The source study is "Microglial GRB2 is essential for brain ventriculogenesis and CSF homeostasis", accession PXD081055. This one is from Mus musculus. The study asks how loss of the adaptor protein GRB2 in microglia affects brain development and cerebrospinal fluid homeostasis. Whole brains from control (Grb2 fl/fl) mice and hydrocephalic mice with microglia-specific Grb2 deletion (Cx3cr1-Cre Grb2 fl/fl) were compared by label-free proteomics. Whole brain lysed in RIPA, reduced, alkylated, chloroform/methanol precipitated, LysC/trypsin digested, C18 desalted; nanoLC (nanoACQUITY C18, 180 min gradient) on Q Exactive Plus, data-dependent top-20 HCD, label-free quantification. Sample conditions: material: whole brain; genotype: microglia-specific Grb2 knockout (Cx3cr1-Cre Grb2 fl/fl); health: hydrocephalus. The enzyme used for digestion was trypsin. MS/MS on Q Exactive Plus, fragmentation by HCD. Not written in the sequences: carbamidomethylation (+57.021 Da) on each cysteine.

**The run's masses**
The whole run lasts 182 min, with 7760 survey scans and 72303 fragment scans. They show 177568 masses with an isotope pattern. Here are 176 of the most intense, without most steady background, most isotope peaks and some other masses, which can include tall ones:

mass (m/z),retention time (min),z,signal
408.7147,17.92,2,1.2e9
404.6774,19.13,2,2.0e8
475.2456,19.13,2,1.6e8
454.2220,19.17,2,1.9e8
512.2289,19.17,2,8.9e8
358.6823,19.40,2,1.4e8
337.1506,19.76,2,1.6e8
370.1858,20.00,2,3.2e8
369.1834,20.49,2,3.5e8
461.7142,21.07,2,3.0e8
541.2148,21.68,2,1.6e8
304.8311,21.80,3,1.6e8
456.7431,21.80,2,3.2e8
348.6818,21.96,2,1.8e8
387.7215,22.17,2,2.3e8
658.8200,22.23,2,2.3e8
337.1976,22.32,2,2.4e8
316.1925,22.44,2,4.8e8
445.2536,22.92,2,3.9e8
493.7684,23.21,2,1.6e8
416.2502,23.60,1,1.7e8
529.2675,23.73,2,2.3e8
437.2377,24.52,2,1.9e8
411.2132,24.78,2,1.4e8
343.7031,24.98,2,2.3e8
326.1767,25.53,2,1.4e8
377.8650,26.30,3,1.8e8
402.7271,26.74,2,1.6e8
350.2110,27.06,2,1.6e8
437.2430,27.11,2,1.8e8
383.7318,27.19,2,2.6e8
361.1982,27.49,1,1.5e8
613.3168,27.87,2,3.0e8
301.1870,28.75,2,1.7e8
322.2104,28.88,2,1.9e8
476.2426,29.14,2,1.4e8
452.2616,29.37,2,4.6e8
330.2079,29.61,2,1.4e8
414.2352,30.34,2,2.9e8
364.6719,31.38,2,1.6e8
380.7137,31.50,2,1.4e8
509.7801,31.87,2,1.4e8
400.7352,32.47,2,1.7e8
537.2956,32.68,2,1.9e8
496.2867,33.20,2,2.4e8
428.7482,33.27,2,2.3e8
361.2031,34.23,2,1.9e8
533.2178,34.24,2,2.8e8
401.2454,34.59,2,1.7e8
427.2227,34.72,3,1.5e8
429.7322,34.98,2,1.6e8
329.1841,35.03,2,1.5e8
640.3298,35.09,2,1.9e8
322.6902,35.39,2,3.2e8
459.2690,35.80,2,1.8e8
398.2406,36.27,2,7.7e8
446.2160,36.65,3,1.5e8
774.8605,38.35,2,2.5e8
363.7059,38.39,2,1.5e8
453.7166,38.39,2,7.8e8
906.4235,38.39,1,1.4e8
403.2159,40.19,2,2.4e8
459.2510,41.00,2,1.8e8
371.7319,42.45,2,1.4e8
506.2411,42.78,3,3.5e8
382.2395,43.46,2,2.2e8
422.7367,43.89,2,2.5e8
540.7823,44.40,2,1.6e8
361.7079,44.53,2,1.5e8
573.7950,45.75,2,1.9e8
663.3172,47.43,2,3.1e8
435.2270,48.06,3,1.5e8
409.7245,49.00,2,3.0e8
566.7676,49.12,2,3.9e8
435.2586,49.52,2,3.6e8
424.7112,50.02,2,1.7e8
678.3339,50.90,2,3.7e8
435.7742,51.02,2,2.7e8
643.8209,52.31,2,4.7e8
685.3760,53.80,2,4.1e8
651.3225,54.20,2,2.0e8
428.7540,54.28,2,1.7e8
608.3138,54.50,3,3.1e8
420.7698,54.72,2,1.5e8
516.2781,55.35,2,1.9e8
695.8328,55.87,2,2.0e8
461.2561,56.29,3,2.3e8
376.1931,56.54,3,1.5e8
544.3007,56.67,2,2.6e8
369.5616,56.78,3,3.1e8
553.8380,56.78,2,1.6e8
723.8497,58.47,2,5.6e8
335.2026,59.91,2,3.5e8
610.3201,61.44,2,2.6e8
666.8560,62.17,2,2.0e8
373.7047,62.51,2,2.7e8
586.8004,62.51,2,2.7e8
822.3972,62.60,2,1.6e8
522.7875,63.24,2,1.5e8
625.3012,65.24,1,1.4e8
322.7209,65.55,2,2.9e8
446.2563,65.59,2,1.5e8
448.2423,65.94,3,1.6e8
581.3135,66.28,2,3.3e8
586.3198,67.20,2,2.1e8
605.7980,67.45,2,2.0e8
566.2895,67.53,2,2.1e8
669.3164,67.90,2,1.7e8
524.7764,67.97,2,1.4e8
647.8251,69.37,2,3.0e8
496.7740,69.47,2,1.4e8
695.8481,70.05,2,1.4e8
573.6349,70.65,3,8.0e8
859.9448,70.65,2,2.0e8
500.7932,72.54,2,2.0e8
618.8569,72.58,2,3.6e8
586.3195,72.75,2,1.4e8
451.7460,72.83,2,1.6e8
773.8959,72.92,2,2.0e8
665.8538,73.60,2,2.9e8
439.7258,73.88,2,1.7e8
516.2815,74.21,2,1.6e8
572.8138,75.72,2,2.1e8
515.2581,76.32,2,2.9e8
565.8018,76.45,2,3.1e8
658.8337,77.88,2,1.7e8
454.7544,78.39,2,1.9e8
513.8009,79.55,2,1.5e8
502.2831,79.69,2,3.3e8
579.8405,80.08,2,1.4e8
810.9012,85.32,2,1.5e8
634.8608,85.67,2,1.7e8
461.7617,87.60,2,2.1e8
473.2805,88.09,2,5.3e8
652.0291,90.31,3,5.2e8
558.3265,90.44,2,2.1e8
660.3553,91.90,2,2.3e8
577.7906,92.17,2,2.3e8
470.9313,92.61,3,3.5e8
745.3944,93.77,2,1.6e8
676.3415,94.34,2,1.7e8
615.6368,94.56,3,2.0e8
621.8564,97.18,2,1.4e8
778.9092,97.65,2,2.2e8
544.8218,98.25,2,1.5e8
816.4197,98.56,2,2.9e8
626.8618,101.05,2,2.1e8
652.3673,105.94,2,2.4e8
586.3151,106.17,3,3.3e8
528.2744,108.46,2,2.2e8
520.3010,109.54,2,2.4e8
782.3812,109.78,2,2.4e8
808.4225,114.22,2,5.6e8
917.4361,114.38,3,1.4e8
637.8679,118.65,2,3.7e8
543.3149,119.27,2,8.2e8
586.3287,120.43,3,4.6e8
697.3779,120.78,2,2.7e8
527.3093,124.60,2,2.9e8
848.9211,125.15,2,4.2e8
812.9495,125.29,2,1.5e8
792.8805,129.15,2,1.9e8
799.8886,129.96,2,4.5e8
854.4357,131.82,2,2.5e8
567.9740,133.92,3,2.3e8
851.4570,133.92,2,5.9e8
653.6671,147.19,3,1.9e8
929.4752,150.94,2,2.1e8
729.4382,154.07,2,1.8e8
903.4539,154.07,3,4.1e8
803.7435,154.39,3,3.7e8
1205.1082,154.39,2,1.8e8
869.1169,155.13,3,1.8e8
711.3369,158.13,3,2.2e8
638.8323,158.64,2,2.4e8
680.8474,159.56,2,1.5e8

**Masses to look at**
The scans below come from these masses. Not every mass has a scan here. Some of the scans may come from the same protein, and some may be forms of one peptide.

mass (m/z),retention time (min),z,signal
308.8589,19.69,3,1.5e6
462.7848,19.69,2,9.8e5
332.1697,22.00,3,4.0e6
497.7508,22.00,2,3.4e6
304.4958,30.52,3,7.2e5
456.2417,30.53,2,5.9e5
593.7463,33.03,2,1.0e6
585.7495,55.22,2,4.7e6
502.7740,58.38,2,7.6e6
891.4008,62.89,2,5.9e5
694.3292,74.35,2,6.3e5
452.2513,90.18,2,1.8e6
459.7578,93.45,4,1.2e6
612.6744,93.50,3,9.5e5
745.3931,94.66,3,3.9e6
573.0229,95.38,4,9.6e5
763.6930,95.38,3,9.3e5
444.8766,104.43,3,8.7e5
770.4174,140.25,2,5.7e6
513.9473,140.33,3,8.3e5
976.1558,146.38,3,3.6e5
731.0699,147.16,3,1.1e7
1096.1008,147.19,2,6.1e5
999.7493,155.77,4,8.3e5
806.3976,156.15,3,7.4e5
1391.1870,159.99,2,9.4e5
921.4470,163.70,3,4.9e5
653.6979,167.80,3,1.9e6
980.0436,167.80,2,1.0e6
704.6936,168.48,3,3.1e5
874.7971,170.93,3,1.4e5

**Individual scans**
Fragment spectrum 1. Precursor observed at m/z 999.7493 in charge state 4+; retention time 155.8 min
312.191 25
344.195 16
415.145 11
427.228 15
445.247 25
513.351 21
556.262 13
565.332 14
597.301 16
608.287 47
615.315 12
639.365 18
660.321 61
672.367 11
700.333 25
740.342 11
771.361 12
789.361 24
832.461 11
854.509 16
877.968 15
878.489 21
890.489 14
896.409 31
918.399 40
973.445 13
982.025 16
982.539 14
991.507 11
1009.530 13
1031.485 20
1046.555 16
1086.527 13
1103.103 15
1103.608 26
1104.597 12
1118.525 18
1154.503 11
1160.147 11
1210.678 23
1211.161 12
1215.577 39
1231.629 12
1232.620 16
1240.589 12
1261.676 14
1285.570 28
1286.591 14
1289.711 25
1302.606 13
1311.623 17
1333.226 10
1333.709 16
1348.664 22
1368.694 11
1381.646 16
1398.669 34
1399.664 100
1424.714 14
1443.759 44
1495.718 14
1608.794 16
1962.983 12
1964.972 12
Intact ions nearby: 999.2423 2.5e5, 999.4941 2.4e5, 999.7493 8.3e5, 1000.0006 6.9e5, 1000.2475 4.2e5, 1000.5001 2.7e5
Putative IDs:
  STPVFTPGSLPIPSQPEFSHDIFIPSPSLEEPSDDVK at M+2 (prob. 0.60)
Annotation: 1399.664 [y13]; 660.321 [y6]; 608.287 [y11(2+)]; 918.399 [y8]; 1215.577 [y11]; 1285.570 [y12-NH3]; 445.247 [TPVF internal]; 700.333 [y13(2+)]; 789.361 [y7]; 1031.485 [y9]; 1118.525 [y10]; 344.195 [PVF internal]; 1232.620 [b23-H2O(2+)]; 1381.646 [y13-H2O]; 565.332 [PGSLPI internal]; 1495.718 [y14-NH3]; 556.262 [PSLEE internal]; 1302.606 [y12]; 615.315 [b6-H2O]; 771.361 [y7-H2O]; 415.145 [PSDD internal]

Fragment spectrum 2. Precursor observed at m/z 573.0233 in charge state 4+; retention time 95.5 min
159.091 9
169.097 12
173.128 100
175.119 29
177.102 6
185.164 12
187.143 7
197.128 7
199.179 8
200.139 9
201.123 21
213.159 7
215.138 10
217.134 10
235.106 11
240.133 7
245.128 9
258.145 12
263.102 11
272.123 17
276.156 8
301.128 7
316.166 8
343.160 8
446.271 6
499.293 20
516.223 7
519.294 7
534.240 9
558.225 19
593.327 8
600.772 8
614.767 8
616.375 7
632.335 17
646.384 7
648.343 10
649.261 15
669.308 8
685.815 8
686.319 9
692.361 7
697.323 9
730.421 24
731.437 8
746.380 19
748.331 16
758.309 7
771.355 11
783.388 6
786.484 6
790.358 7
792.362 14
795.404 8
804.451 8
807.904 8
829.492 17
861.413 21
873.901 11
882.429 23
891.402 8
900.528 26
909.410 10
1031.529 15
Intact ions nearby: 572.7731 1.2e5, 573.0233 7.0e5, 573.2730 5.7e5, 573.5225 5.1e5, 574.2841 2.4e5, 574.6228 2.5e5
Putative IDs:
  SLGDVAYHDYHGILVDEEEK (prob. 0.99)
Annotation: 173.128 [a2]; 201.123 [b2]; 861.413 [y7]; 272.123 [GDV internal]; 748.331 [y6]; 649.261 [y5]; 1031.529 [y9]; 792.362 [y13(2+)]; 258.145 [b3]; 873.901 [y14(2+)]; 909.410 [y15(2+)]; 534.240 [y4]; 276.156 [y2]; 343.160 [GDVA internal]; 516.223 [y4-H2O]; 240.133 [b3-H2O]

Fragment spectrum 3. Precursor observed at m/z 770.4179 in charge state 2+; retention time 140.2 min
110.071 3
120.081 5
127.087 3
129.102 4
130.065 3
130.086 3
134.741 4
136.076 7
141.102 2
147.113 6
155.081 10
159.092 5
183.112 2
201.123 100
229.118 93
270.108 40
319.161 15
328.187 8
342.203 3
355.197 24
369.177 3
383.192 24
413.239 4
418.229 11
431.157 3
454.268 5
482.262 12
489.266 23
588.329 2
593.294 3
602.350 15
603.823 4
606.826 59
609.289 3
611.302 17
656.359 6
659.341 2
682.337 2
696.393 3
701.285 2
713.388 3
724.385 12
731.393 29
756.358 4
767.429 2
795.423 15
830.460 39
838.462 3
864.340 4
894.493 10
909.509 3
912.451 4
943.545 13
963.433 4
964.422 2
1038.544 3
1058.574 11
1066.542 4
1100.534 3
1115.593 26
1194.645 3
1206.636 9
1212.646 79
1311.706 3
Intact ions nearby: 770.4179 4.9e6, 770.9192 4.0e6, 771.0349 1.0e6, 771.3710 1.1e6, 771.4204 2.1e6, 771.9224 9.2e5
Putative IDs:
  DIVPGDIVEIAVGDK (prob. 0.99)
Annotation: 201.123 [a2]; 229.118 [b2]; 1212.646 [y12]; 606.826 [y12(2+)]; 270.108 [PGD internal]; 830.460 [y8]; 731.393 [y7]; 1115.593 [y11]; 383.192 [PGDI internal]; 489.266 [y5]; 611.302 [PGDIVE internal]; 602.350 [y6]; 319.161 [y3]; 943.545 [y9]; 482.262 [b5]; 418.229 [y4]; 1058.574 [y10]; 155.081 [PG internal]; 328.187 [b3]; 147.113 [y1]; 656.359 [y13(2+)]; 454.268 [a5]; 129.102 [y1-H2O]; 413.239 [VEIA internal]; 369.177 [VPGD internal]; 342.203 [IVE internal]; 127.087 [PG-CO internal]; 130.086 [y1-NH3]; 713.388 [y7-H2O]; 1311.706 [y13]; 1194.645 [y12-H2O]

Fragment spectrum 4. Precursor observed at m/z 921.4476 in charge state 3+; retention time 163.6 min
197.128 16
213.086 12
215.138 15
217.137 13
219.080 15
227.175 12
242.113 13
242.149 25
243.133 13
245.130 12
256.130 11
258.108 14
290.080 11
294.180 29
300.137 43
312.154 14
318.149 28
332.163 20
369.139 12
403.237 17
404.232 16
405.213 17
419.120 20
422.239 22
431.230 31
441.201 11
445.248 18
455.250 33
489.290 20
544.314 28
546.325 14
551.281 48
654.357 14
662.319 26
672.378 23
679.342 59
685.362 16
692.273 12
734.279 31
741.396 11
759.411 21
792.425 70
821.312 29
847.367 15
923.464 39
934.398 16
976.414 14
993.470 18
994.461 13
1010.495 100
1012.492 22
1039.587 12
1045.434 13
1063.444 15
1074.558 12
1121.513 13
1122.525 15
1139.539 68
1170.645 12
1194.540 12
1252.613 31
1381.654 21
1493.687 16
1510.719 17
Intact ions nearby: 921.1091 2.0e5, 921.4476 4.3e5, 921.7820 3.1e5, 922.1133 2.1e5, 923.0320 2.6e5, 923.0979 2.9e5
Putative IDs:
  VSMILQSP[+15.9949]AFCEELESMIQEQFK at M+2 (prob. 0.90)
Annotation: 1010.495 [y8]; 792.425 [y6]; 1139.539 [y9]; 679.342 [y5]; 551.281 [y4]; 300.137 [b3-H2O]; 923.464 [y7]; 431.230 [b4]; 1252.613 [y10]; 294.180 [y2]; 318.149 [b3]; 544.314 [b5]; 662.319 [y5-NH3]; 242.149 [LQ internal]; 672.378 [b6]; 422.239 [y3]; 1381.654 [y11]; 759.411 [b7]; 419.120 [CEE internal]; 332.163 [SMI internal]; 993.470 [y8-NH3]; 445.248 [SMIL internal]; 403.237 [a4]; 405.213 [y3-NH3]; 1510.719 [y12]; 404.232 [y3-H2O]; 1493.687 [y12-NH3]; 1122.525 [y9-NH3]; 215.138 [EL-CO internal]; 219.080 [SM internal]; 654.357 [b6-H2O]; 258.108 [QE internal]; 243.133 [EL internal]; 1121.513 [y9-H2O]; 217.137 [MI-CO internal]; 227.175 [IL internal]; 245.130 [MI internal]; 741.396 [b7-H2O]; 290.080 [CE internal]

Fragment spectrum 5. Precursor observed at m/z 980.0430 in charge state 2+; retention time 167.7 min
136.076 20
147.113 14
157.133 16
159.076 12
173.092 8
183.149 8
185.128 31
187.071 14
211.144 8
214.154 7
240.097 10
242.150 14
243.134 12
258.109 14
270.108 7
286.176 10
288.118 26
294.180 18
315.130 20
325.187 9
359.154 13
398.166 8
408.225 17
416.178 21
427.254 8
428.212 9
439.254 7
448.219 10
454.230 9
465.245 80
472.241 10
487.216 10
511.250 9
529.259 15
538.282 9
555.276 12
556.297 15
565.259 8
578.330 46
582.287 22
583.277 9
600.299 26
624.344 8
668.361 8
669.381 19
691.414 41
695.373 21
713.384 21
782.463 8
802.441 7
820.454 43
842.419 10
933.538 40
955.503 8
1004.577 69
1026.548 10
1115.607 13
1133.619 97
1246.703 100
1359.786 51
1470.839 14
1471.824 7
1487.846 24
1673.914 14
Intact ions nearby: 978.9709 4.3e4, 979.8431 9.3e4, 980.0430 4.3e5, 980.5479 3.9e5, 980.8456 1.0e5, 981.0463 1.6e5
Putative IDs:
  IATGEQLLEALELLGNFK (prob. 0.99)
Annotation: 1246.703 [y11]; 1133.619 [y10]; 465.245 [y4]; 1004.577 [y9]; 1359.786 [y12]; 578.330 [y5]; 820.454 [y7]; 691.414 [y6]; 933.538 [y8]; 185.128 [b2]; 288.118 [TGE internal]; 600.299 [b6]; 1487.846 [y13]; 582.287 [b6-H2O]; 713.384 [b7]; 416.178 [TGEQ internal]; 695.373 [b7-H2O]; 315.130 [GEQ internal]; 294.180 [y2]; 408.225 [y3]; 157.133 [a2]; 187.071 [GE internal]; 258.109 [EQ internal]; 1673.914 [y15]; 147.113 [y1]; 242.150 [QL internal]; 1115.607 [y10-H2O]; 359.154 [ATGE internal]; 243.134 [LE internal]; 159.076 [TG internal]; 472.241 [b5]; 286.176 [b3]; 1026.548 [b10]; 240.097 [EQ-H2O internal]; 448.219 [y4-NH3]; 454.230 [b5-H2O]; 325.187 [b4-H2O]; 583.277 [b6-NH3]; 428.212 [GEQL internal]; 955.503 [b9]; 173.092 [AT internal]; 427.254 [LLEA internal]; 802.441 [y7-H2O]; 214.154 [QL-CO internal]; 270.108 [TGE-H2O internal]

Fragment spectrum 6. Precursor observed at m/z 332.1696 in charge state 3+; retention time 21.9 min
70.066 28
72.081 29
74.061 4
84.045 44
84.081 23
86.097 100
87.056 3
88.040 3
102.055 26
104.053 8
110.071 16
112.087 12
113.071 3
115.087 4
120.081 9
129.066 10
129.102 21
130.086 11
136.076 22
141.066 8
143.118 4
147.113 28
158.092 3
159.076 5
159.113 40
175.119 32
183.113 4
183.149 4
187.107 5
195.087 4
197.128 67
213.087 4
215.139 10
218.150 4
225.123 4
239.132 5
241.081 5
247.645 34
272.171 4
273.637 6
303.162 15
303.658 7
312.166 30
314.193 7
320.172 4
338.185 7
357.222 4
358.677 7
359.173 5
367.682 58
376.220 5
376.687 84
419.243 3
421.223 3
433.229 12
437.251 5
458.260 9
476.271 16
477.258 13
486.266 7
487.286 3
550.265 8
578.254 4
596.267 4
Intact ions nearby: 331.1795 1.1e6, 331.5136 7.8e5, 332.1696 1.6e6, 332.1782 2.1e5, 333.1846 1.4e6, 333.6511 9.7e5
Putative IDs:
  ELEEYRR (prob. 0.99)
Annotation: 86.097 [immonium L/I]; 376.687 [y5(2+)]; 367.682 [y5-H2O(2+)]; 84.045 [immonium E-H2O]; 247.645 [y3(2+)]; 175.119 [y1]; 312.166 [y4(2+)]; 102.055 [a1]; 136.076 [immonium Y]; 476.271 [y3-H2O]; 303.162 [y4-H2O(2+)]; 477.258 [y3-NH3]; 433.229 [y6(2+)]; 112.087 [immonium R-NH3]; 215.139 [a2]; 314.193 [y2-NH3]; 239.132 [y3-NH3(2+)]; 578.254 [EEYR internal]; 225.123 [b2-H2O]; 320.172 [YR internal]; 158.092 [y1-NH3]

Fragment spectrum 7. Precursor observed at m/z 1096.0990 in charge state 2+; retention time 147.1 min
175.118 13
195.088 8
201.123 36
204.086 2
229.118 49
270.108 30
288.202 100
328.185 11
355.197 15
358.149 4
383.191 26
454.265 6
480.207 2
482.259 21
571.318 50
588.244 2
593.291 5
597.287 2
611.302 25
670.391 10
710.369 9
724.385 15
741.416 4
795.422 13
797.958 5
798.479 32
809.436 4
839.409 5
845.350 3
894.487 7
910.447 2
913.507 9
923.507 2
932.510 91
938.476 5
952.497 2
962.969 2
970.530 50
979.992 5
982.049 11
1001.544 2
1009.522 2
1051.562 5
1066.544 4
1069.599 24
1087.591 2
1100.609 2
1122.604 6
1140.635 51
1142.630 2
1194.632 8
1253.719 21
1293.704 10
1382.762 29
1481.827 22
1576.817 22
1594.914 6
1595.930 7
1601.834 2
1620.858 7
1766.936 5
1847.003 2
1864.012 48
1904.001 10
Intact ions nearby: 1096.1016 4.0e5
Relative to scan 3, this peptide measures about 651.36 Da heavier. Recurring here: that scan's b2, b3 and b5. Moved by the same mass: scan 3's y1 to 798.479 (y7 here), y3 to 970.530 (y9 here), y4 to 1069.599 (y10 here), y5 to 1140.635 (y11 here), y6 to 1253.719 (y12 here).
Putative IDs:
  DIVPGDIVEIAVGDKVPADIR (prob. 0.99)
Annotation: 288.202 [y2]; 932.510 [y18(2+)]; 1140.635 [y11]; 571.318 [y5]; 970.530 [y9]; 229.118 [b2]; 1864.012 [y18]; 201.123 [a2]; 798.479 [y7]; 270.108 [PGD internal]; 1382.762 [y13]; 383.191 [PGDI internal]; 611.302 [PGDIVE internal]; 1069.599 [y10]; 1481.827 [y14]; 1253.719 [y12]; 482.259 [b5]; 175.118 [y1]; 328.185 [b3]; 982.049 [y19(2+)]; 1904.001 [b19]; 670.391 [y6]; 913.507 [y8]; 710.369 [b7]; 1595.930 [y15 M+1]; 1122.604 [b11]; 1594.914 [y15]; 454.265 [a5]; 797.958 [y15(2+)]; 938.476 [b9]; 1051.562 [b10]; 809.436 [b8]; 741.416 [y14(2+)]; 1087.591 [prec-NH3(2+)]; 952.497 [b19(2+)]; 923.507 [y18-H2O(2+)]; 597.287 [b6]; 1847.003 [y18-NH3]

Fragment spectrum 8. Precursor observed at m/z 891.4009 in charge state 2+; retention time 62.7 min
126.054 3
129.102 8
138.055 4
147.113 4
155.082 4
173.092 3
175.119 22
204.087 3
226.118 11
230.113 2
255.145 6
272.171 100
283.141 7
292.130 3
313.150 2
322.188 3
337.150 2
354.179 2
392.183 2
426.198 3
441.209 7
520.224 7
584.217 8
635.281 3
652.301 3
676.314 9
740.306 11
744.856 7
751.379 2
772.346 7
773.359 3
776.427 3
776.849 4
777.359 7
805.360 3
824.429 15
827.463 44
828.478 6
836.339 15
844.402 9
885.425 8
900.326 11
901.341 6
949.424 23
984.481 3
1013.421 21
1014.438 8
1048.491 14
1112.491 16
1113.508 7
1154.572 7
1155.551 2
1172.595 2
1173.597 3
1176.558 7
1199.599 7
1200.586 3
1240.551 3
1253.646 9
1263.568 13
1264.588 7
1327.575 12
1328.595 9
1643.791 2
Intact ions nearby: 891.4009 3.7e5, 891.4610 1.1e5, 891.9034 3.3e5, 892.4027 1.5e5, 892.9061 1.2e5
Putative IDs:
  TAGPQSQVLCGVM[+15.9949]M[+15.9949]DR (prob. 0.99)
Annotation: 949.424 [y8-CH4SO]; 175.119 [y1]; 1013.421 [y8]; 1112.491 [y9]; 836.339 [y7-CH4SO]; 1048.491 [y9-CH4SO]; 1327.575 [y11]; 226.118 [AGP internal]; 740.306 [y6]; 1328.595 [b13-NH3]; 584.217 [y4]; 283.141 [GPQ internal]; 441.209 [PQSQ internal]; 155.082 [b2-H2O]; 776.849 [y13(2+)]; 805.360 [y14(2+)]; 773.359 [y14-CH4SO(2+)]; 1240.551 [y10]; 652.301 [b7-H2O]; 173.092 [b2]; 354.179 [AGPQ internal]; 230.113 [b3]; 313.150 [PQS internal]; 751.379 [b8-H2O]

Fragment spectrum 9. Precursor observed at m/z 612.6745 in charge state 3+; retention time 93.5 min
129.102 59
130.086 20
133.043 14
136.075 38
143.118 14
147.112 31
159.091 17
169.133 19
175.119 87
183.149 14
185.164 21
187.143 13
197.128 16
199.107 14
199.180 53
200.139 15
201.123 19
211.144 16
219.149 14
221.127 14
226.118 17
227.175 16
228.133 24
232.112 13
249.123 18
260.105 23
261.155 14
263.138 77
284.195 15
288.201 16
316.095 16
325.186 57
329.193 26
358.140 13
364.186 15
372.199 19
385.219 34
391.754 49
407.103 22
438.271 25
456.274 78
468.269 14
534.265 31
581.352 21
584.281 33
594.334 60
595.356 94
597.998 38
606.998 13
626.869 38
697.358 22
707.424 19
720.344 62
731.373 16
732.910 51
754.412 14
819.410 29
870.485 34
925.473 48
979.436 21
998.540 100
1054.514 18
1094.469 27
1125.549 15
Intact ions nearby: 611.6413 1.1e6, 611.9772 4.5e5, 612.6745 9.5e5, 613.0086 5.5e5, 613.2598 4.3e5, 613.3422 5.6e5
Putative IDs:
  TNRPDLIDEALLRPGR (prob. 0.99)
Annotation: 175.119 [y1]; 456.274 [y8(2+)]; 732.910 [y13(2+)]; 391.754 [y7(2+)]; 925.473 [b8]; 626.869 [y11(2+)]; 584.281 [b5]; 329.193 [y3]; 697.358 [b6]; 581.352 [y5-NH3]; 372.199 [b3]; 1054.514 [b9]; 1125.549 [b10]; 754.412 [b13(2+)]; 468.269 [y4-NH3]; 606.998 [prec-NH3(3+)]

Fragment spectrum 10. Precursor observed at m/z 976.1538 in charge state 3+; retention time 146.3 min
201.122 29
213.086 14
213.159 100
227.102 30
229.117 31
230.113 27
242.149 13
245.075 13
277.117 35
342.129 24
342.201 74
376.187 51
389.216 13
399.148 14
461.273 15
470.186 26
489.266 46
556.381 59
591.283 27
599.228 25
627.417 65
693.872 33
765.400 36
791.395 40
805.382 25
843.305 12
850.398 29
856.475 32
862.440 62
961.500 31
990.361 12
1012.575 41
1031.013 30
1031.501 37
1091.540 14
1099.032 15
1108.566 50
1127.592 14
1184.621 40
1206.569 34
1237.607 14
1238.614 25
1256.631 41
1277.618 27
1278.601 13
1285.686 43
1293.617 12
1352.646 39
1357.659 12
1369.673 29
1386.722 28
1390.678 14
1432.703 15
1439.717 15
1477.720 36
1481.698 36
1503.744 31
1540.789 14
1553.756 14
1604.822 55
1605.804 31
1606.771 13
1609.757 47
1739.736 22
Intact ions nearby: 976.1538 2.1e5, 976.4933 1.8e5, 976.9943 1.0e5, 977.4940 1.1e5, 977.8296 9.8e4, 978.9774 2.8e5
Putative IDs:
  IVEFLQSFDEITAM[+15.9949]TGDGVNDAPALKK at M+1 (prob. 0.55)
  IVEFLQ[+0.9840]SFDEITAM[+15.9949]TGDGVNDAPALKK (prob. 0.25)
The 1 Da shift has two readings: isotope or deamidation.
Annotation under the best match: 213.159 [b2]; 342.201 [b3]; 627.417 [y6]; 556.381 [y5]; 376.187 [VEF internal]; 489.266 [b4]; 1285.686 [y13]; 1012.575 [y10]; 1184.621 [y12]; 856.475 [y8]; 1503.744 [y15]; 1432.703 [y14]; 461.273 [a4]; 1127.592 [y11]; 1540.789 [y16-CH4SO]; 389.216 [FLQ internal]

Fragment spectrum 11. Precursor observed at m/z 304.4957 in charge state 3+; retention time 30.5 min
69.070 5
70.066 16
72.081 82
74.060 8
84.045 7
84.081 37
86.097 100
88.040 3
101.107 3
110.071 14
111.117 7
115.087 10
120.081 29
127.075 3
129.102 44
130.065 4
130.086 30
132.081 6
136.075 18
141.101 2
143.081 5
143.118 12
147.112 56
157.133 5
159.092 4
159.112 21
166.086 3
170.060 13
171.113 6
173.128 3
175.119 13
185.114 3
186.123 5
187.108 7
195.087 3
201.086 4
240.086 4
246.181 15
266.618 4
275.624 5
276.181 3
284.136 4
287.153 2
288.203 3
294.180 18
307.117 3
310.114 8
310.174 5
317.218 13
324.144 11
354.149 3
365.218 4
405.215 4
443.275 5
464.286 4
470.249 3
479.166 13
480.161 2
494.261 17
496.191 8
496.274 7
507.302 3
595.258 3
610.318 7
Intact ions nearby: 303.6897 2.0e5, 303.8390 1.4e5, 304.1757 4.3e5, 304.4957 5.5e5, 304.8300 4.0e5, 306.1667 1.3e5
Putative IDs:
  WHGDVAVK (prob. 0.99)
Annotation: 72.081 [immonium V]; 147.112 [y1]; 129.102 [y1-H2O]; 84.081 [immonium K-NH3]; 130.086 [y1-NH3]; 159.112 [y3(2+)]; 246.181 [y2]; 110.071 [immonium H]; 317.218 [y3]; 324.144 [b2]; 496.191 [b4]; 310.114 [HGD internal]; 74.060 [y1(2+)]; 159.092 [immonium W]; 88.040 [immonium D]; 595.258 [b5]; 101.107 [immonium K]

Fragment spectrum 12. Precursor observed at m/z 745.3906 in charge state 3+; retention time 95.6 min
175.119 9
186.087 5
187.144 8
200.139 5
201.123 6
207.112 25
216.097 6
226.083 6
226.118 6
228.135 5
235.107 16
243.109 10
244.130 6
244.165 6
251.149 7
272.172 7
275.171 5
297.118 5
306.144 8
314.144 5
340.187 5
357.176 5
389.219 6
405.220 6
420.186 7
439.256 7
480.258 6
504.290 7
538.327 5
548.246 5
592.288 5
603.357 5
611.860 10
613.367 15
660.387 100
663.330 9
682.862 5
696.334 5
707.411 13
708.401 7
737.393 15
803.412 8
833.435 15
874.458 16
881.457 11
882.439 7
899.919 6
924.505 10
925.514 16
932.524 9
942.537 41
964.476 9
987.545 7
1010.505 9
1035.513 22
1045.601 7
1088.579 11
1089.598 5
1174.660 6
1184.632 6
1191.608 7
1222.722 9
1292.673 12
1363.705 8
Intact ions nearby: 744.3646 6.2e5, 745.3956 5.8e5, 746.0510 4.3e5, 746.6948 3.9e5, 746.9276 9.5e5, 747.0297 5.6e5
Putative IDs:
  GSTNLGVNQAGFTLHSAVYAAR (prob. 0.90)
Annotation: 874.458 [y8]; 737.393 [y7]; 1292.673 [y12]; 1088.579 [y10]; 881.457 [y17(2+)]; 175.119 [y1]; 1363.705 [y13]; 803.412 [y15(2+)]; 987.545 [y9]; 480.258 [y4]

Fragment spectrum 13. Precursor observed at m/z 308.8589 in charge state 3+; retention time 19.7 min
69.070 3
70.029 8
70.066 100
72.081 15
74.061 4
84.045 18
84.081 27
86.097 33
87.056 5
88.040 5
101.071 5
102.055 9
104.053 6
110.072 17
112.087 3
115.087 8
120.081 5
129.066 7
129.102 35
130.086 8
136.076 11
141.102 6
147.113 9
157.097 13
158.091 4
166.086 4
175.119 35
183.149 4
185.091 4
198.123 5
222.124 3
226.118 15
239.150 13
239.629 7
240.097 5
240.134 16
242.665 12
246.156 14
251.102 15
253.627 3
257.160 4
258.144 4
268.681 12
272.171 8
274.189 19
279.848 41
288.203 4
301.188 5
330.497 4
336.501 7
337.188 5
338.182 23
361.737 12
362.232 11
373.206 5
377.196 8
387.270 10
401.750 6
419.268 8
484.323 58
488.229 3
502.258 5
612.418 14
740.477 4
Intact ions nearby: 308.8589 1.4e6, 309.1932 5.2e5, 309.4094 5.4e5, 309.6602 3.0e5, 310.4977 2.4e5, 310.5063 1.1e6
Putative IDs:
  SPQKPIVR (prob. 0.99)
Annotation: 70.066 [immonium P]; 484.323 [y4]; 279.848 [y7(3+)]; 175.119 [y1]; 86.097 [immonium L/I]; 84.081 [immonium K-NH3]; 274.189 [y2]; 84.045 [immonium Q-NH3]; 72.081 [immonium V]; 226.118 [PQ internal]; 612.418 [y5]; 157.097 [a2]; 242.665 [y4(2+)]; 362.232 [y6-NH3(2+)]; 387.270 [y3]; 419.268 [y7(2+)]; 101.071 [immonium Q]; 198.123 [PQ-CO internal]; 740.477 [y6]; 158.091 [y1-NH3]; 185.091 [b2]; 257.160 [y2-NH3]; 112.087 [immonium R-NH3]

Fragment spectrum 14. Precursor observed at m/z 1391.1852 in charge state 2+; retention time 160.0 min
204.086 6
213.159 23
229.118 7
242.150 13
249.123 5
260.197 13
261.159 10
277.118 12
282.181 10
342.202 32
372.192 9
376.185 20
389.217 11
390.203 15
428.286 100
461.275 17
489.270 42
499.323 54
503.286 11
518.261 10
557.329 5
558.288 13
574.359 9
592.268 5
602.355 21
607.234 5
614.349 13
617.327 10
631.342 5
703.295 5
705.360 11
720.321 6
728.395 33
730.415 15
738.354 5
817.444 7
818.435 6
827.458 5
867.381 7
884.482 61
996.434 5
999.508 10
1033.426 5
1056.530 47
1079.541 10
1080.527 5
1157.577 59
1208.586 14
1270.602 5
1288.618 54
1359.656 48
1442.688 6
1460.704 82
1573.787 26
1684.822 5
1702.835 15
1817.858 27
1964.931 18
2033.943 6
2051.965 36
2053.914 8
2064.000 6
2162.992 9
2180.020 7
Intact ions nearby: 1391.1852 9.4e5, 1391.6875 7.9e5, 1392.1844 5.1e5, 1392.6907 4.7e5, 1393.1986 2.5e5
Putative IDs:
  IVEFLQSFDEITAMTGDGVNDAPALK (prob. 0.99)
Annotation: 428.286 [y4]; 1460.704 [y15]; 884.482 [y9]; 1157.577 [y12]; 499.323 [y5]; 1288.618 [y13]; 1359.656 [y14]; 1056.530 [y11]; 489.270 [b4]; 2051.965 [y20]; 728.395 [y7]; 342.202 [b3]; 1817.858 [y18]; 1573.787 [y16]; 213.159 [b2]; 602.355 [b5]; 376.185 [VEF internal]; 1964.931 [y19]; 461.275 [a4]; 390.203 [EFL internal]; 1702.835 [y17]; 730.415 [b6]; 1208.586 [b10]; 614.349 [y6]; 242.150 [LQ internal]; 260.197 [y2]; 277.118 [EF internal]; 389.217 [FLQ internal]; 1079.541 [b9]; 999.508 [y10]; 518.261 [EFLQ internal]; 282.181 [PAL internal]; 261.159 [FL internal]; 372.192 [EFL-H2O internal]; 2162.992 [y21-NH3]; 574.359 [a5]; 817.444 [b7]; 229.118 [VE internal]; 2180.020 [y21]; 1442.688 [y15-H2O]; 2033.943 [y20-H2O]; 1684.822 [y17-H2O]; 827.458 [y8]; 1270.602 [y13-H2O]; 249.123 [EF-CO internal]

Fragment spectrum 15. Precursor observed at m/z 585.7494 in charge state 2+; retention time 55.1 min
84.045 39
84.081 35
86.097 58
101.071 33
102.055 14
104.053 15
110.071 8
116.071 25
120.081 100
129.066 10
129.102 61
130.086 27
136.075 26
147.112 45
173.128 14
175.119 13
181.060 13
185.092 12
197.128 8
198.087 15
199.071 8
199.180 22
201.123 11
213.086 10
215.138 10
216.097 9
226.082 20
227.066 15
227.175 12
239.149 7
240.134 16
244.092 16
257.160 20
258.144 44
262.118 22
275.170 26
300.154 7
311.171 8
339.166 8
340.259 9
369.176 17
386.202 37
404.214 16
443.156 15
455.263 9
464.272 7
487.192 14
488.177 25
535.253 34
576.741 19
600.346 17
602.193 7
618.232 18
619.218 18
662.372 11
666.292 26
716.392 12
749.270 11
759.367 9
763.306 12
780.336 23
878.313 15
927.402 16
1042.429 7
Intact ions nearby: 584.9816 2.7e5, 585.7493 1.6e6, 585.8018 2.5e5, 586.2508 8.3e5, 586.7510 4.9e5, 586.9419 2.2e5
Putative IDs:
  QDFNMMEQK (prob. 0.99)
Annotation: 120.081 [immonium F]; 129.102 [y1-H2O]; 147.112 [y1]; 258.144 [y2-NH3]; 84.045 [immonium E-H2O]; 386.202 [y3-H2O]; 84.081 [immonium K-NH3]; 535.253 [y4]; 101.071 [a1]; 130.086 [y1-NH3]; 275.170 [y2]; 666.292 [y5]; 488.177 [b4-NH3]; 780.336 [y6]; 262.118 [FN internal]; 257.160 [y2-H2O]; 226.082 [b2-H2O]; 576.741 [prec-H2O(2+)]; 619.218 [b5-NH3]; 618.232 [b5-H2O]; 404.214 [y3]; 927.402 [y7]; 244.092 [b2]; 878.313 [b7-H2O]; 227.066 [b2-NH3]; 104.053 [immonium M]; 487.192 [b4-H2O]; 102.055 [immonium E]; 763.306 [y6-NH3]; 749.270 [b6-H2O]; 216.097 [a2]; 1042.429 [y8]

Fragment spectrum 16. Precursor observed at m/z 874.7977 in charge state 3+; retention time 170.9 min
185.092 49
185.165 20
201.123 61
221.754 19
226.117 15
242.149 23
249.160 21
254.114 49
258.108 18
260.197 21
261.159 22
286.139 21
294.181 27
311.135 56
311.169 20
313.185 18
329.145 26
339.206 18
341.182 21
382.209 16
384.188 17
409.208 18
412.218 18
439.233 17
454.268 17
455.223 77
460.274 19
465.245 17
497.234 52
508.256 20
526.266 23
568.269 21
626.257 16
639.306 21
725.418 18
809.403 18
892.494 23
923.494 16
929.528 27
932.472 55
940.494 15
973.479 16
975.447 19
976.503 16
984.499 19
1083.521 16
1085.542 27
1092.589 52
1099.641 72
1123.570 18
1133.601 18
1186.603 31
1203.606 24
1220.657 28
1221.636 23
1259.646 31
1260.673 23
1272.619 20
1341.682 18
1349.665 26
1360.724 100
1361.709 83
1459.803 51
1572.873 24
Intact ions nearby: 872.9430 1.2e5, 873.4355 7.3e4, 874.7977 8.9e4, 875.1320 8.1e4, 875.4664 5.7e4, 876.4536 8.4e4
Putative IDs:
  [+42.0106]-AASGPAAAAPSGVLVTCGLEQVLEALK (prob. 0.99)
Annotation: 1360.724 [y12]; 1099.641 [y10]; 311.135 [b4-H2O]; 497.234 [b6]; 1459.803 [y13]; 185.092 [b2]; 254.114 [b3-H2O]; 1259.646 [y11]; 929.528 [y8]; 329.145 [b4]; 1572.873 [y14]; 568.269 [b7]; 260.197 [y2]; 341.182 [PSGV internal]; 639.306 [b8]; 311.169 [PAAA internal]; 460.274 [y4]; 454.268 [PSGVL internal]; 382.209 [PAAAA internal]; 226.117 [GPA internal]

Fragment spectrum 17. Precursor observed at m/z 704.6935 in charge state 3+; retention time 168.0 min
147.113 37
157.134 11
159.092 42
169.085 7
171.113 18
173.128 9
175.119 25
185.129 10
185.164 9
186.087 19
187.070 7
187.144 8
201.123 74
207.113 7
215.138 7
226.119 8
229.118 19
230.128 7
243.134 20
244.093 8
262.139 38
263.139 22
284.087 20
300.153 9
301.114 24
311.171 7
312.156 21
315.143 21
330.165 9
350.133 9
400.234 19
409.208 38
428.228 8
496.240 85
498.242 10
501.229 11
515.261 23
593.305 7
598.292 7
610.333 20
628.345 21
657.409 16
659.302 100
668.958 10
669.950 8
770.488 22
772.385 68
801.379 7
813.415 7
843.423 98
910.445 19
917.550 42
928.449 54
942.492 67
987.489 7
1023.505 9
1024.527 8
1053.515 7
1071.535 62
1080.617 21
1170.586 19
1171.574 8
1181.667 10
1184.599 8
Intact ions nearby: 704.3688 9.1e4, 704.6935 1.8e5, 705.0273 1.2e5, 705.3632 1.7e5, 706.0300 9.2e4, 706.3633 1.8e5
Putative IDs:
  WAGLSIGQDIEVALYSFDK (prob. 0.99)
Annotation: 659.302 [y5]; 843.423 [y7]; 496.240 [y4]; 201.123 [LS internal]; 772.385 [y6]; 942.492 [y8]; 1071.535 [y9]; 928.449 [b9]; 159.092 [immonium W]; 262.139 [y2]; 409.208 [y3]; 147.113 [y1]; 301.114 [GQD internal]; 515.261 [b5]; 628.345 [b6]; 315.143 [b3]; 243.134 [IE internal]; 610.333 [b6-H2O]; 1170.586 [b11]; 400.234 [a4]; 229.118 [DI internal]; 910.445 [b9-H2O]; 186.087 [GQ internal]; 171.113 [GL internal]; 157.134 [AL-CO internal]; 185.129 [AL internal]; 300.153 [EVA internal]; 350.133 [SFD internal]; 173.128 [LS-CO internal]; 244.093 [QD internal]; 428.228 [b4]; 1053.515 [y9-H2O]; 230.128 [a2]; 215.138 [IE-CO internal]

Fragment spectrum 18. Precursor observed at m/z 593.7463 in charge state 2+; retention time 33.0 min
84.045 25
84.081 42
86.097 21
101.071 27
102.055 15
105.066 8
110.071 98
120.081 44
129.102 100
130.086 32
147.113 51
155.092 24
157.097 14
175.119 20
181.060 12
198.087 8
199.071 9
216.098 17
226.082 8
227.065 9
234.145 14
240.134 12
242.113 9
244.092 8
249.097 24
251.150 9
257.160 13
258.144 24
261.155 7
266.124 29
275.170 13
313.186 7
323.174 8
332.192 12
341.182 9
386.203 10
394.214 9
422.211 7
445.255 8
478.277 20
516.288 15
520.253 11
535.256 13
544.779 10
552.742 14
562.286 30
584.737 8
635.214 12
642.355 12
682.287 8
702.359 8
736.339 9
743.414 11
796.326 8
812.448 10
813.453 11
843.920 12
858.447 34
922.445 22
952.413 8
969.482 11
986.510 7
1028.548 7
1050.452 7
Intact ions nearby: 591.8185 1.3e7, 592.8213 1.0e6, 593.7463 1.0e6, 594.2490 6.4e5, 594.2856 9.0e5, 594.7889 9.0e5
Relative to scan 15, this peptide measures about 15.99 Da heavier. Recurring here: scan 15's b2, y1, y2 and y4. Shifted by that mass: scan 15's y5 to 682.287, y6 to 796.326.
Putative IDs:
  QDFNM[+15.9949]MEQK (prob. 0.98)
Annotation: 129.102 [y1-H2O]; 147.113 [y1]; 120.081 [immonium F]; 84.081 [immonium K-NH3]; 130.086 [y1-NH3]; 101.071 [a1]; 84.045 [immonium E-H2O]; 258.144 [y2-NH3]; 216.098 [a2]; 102.055 [immonium E]; 257.160 [y2-H2O]; 275.170 [y2]; 535.256 [y4]; 635.214 [b5-NH3]; 386.203 [y3-H2O]; 227.065 [b2-NH3]; 682.287 [y5]; 226.082 [b2-H2O]; 584.737 [prec-H2O(2+)]; 244.092 [b2]; 796.326 [y6]

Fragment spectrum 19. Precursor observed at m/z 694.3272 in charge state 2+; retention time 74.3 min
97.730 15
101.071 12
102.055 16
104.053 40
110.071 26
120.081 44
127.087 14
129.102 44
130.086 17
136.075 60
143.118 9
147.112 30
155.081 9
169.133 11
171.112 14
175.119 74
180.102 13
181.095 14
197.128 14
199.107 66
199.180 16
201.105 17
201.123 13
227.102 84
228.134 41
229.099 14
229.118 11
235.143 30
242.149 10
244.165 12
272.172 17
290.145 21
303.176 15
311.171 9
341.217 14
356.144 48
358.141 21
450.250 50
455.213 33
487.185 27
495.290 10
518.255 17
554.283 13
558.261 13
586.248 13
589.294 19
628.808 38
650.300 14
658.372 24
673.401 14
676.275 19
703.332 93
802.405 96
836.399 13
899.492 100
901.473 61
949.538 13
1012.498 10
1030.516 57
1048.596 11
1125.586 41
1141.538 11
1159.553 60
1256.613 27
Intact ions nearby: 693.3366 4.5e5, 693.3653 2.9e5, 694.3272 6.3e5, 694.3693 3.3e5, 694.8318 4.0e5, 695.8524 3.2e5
Putative IDs:
  MPEEVVNAVEDR (prob. 0.99)
Annotation: 802.405 [y7]; 703.332 [y6]; 175.119 [y1]; 901.473 [y8]; 1159.553 [y10]; 1030.516 [y9]; 356.144 [PEE internal]; 104.053 [immonium M]; 628.808 [y11(2+)]; 455.213 [PEEV internal]; 1256.613 [y11]; 487.185 [b4]; 358.141 [b3]; 290.145 [y2]; 589.294 [y5]; 201.105 [a2]; 518.255 [y4]; 102.055 [immonium E]; 229.099 [b2]; 558.261 [a5]; 586.248 [b5]; 554.283 [PEEVV internal]; 1141.538 [y10-H2O]; 1012.498 [y9-H2O]

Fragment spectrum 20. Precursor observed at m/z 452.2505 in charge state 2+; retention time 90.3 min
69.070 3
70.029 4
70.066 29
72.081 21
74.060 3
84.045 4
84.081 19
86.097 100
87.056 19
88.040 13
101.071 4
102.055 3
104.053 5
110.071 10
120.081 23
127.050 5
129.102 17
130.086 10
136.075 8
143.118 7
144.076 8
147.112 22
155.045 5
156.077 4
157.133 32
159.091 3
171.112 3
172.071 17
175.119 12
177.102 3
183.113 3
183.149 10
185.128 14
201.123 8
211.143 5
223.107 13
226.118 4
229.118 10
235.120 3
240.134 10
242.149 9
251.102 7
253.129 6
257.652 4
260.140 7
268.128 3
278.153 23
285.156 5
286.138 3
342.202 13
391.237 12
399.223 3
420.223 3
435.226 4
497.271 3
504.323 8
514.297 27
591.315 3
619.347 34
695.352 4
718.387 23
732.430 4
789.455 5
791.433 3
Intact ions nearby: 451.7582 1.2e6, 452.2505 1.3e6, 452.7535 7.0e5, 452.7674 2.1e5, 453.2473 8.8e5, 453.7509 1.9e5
Putative IDs:
  NGIDLLMK (prob. 0.99)
Annotation: 86.097 [immonium L/I]; 619.347 [y5]; 278.153 [y2]; 147.112 [y1]; 84.081 [immonium K-NH3]; 87.056 [a1]; 172.071 [b2]; 129.102 [y1-H2O]; 342.202 [IDL internal]; 88.040 [immonium D]; 391.237 [y3]; 130.086 [y1-NH3]; 504.323 [y4]; 144.076 [a2]; 260.140 [y2-H2O]; 789.455 [y7]; 155.045 [b2-NH3]; 285.156 [b3]; 104.053 [immonium M]; 732.430 [y6]; 399.223 [GIDL internal]; 268.128 [b3-NH3]; 286.138 [GID internal]

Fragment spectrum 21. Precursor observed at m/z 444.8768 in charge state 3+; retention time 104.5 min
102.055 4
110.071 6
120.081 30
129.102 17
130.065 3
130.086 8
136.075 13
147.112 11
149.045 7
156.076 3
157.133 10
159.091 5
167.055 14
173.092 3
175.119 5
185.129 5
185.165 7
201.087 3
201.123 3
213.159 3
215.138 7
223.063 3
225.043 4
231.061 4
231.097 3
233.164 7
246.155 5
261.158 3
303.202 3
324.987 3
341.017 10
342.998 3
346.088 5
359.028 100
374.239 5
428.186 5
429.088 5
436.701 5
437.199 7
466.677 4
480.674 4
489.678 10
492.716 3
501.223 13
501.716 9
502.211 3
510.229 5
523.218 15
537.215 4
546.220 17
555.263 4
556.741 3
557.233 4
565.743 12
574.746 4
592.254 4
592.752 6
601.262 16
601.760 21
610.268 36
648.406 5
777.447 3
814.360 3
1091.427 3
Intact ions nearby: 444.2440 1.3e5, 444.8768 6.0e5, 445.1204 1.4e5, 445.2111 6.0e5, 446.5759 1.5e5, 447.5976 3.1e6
Putative IDs:
  IAEESNFPFIK, carrying a calcium ion in place of two protons (+37.947 Da) at an undetermined site (prob. 0.35)
Annotation: 610.268 [y10(2+)]; 120.081 [immonium F]; 601.760 [y10-NH3(2+)]; 129.102 [y1-H2O]; 601.262 [y10-H2O(2+)]; 501.223 [y8-H2O(2+)]; 565.743 [y9-H2O(2+)]; 147.112 [y1]; 157.133 [a2]; 501.716 [y8-NH3(2+)]; 130.086 [y1-NH3]; 185.129 [b2]; 510.229 [y8(2+)]; 102.055 [immonium E]; 574.746 [y9(2+)]

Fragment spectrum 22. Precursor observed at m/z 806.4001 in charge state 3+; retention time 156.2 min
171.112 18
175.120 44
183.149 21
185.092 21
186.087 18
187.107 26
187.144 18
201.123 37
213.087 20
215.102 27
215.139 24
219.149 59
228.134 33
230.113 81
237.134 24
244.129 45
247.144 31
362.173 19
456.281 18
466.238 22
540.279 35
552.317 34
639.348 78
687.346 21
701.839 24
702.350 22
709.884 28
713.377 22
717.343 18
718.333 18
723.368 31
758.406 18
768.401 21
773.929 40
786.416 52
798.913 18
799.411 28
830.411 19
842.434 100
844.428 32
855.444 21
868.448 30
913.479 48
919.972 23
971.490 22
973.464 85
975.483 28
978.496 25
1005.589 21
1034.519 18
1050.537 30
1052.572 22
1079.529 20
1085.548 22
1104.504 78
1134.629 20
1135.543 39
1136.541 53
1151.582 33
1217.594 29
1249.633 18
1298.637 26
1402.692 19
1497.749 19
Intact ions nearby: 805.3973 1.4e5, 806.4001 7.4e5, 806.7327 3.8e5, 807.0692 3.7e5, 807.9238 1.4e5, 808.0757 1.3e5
Putative IDs:
  KDVLQEMEMLNAFSTTIHVPN (prob. 0.99)
Annotation: 973.464 [b8]; 230.113 [y2]; 1104.504 [b9]; 1136.541 [y20-NH3(2+)]; 244.129 [b2]; 844.428 [b7]; 868.448 [y8]; 1217.594 [b10]; 701.839 [b12(2+)]; 713.377 [b6]; 1085.548 [b19-H2O(2+)]; 466.238 [y4]; 213.087 [y2-NH3]; 1402.692 [b12]; 456.281 [b4]

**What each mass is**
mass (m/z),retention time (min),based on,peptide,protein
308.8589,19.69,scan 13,SPQKPIVR,Braf
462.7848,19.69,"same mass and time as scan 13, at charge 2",SPQKPIVR,Braf
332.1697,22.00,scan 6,ELEEYRR,Add1
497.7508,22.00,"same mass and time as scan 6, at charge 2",ELEEYRR,Add1
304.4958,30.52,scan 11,WHGDVAVK,Braf (or a close relative)
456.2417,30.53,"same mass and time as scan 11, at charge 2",WHGDVAVK,Braf (or a close relative)
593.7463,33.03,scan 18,QDFNM[+15.9949]MEQK,Add1
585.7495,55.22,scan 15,QDFNMMEQK,Add1
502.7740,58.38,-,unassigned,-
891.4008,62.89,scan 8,TAGPQSQVLCGVM[+15.9949]M[+15.9949]DR,Add1
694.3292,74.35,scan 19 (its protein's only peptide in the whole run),MPEEVVNAVEDR,Rgma (rests on one peptide)
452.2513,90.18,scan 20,NGIDLLMK,Arpc5l
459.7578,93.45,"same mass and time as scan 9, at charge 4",TNRPDLIDEALLRPGR,Nsf
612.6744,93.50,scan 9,TNRPDLIDEALLRPGR,Nsf
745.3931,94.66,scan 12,GSTNLGVNQAGFTLHSAVYAAR,Add1
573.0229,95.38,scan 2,SLGDVAYHDYHGILVDEEEK,Add1
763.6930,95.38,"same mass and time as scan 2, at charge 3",SLGDVAYHDYHGILVDEEEK,Add1
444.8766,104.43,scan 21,IAEESNFPFIK with a calcium ion in place of two protons (+37.947 Da); the site is not settled (only a guess),"Nsf, if the peptide is right"
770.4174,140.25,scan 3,DIVPGDIVEIAVGDK,Atp2a2
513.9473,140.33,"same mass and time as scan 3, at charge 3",DIVPGDIVEIAVGDK,Atp2a2
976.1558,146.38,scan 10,IVEFLQSFDEITAM[+15.9949]TGDGVNDAPALKK at M+1 (uncertain),"Atp2a2, if the peptide is right"
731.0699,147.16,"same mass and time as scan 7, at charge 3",DIVPGDIVEIAVGDKVPADIR,Atp2a2
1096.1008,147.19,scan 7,DIVPGDIVEIAVGDKVPADIR,Atp2a2
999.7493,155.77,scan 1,STPVFTPGSLPIPSQPEFSHDIFIPSPSLEEPSDDVK at M+2 (uncertain),"Tp53bp1, if the peptide is right"
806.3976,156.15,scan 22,KDVLQEMEMLNAFSTTIHVPN,Nsf
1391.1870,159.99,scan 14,IVEFLQSFDEITAMTGDGVNDAPALK,Atp2a2
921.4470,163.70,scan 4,VSMILQSP[+15.9949]AFCEELESMIQEQFK at M+2,Add1
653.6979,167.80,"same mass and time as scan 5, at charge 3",IATGEQLLEALELLGNFK,Nsf
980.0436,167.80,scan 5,IATGEQLLEALELLGNFK,Nsf
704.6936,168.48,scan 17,WAGLSIGQDIEVALYSFDK,Nsf
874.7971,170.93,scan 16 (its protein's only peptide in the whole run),[+42.0106]-AASGPAAAAPSGVLVTCGLEQVLEALK,Tango6 (rests on one peptide)

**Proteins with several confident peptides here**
- Scans 2, 4, 6, 8, 12, 15 and 18: 6 peptides of Alpha-adducin (Add1, Q9QYC0). These scans cover residues 47-55, 58-80, 210-231, 264-283, 516-531 and 571-577 of its 735 residues.
- Scans 3, 7 and 14: 3 peptides of Sarcoplasmic/endoplasmic reticulum calcium ATPase 2 (Atp2a2, O55143). These scans cover residues 144-164 and 686-711 of its 1044 residues. Scan 10 may belong here too.
- Scans 5, 9, 17 and 22: 4 peptides of Vesicle-fusing ATPase (Nsf, P46460). These scans cover residues 69-87, 373-388 and 649-687 of its 744 residues. Scan 21 may belong here too.
- Scans 11 and 13: 2 peptides of Serine/threonine-protein kinase B-raf (Braf, P28028). These scans cover residues 135-142 and 461-468 of its 751 residues. 1 of the peptides could also come from a close relative.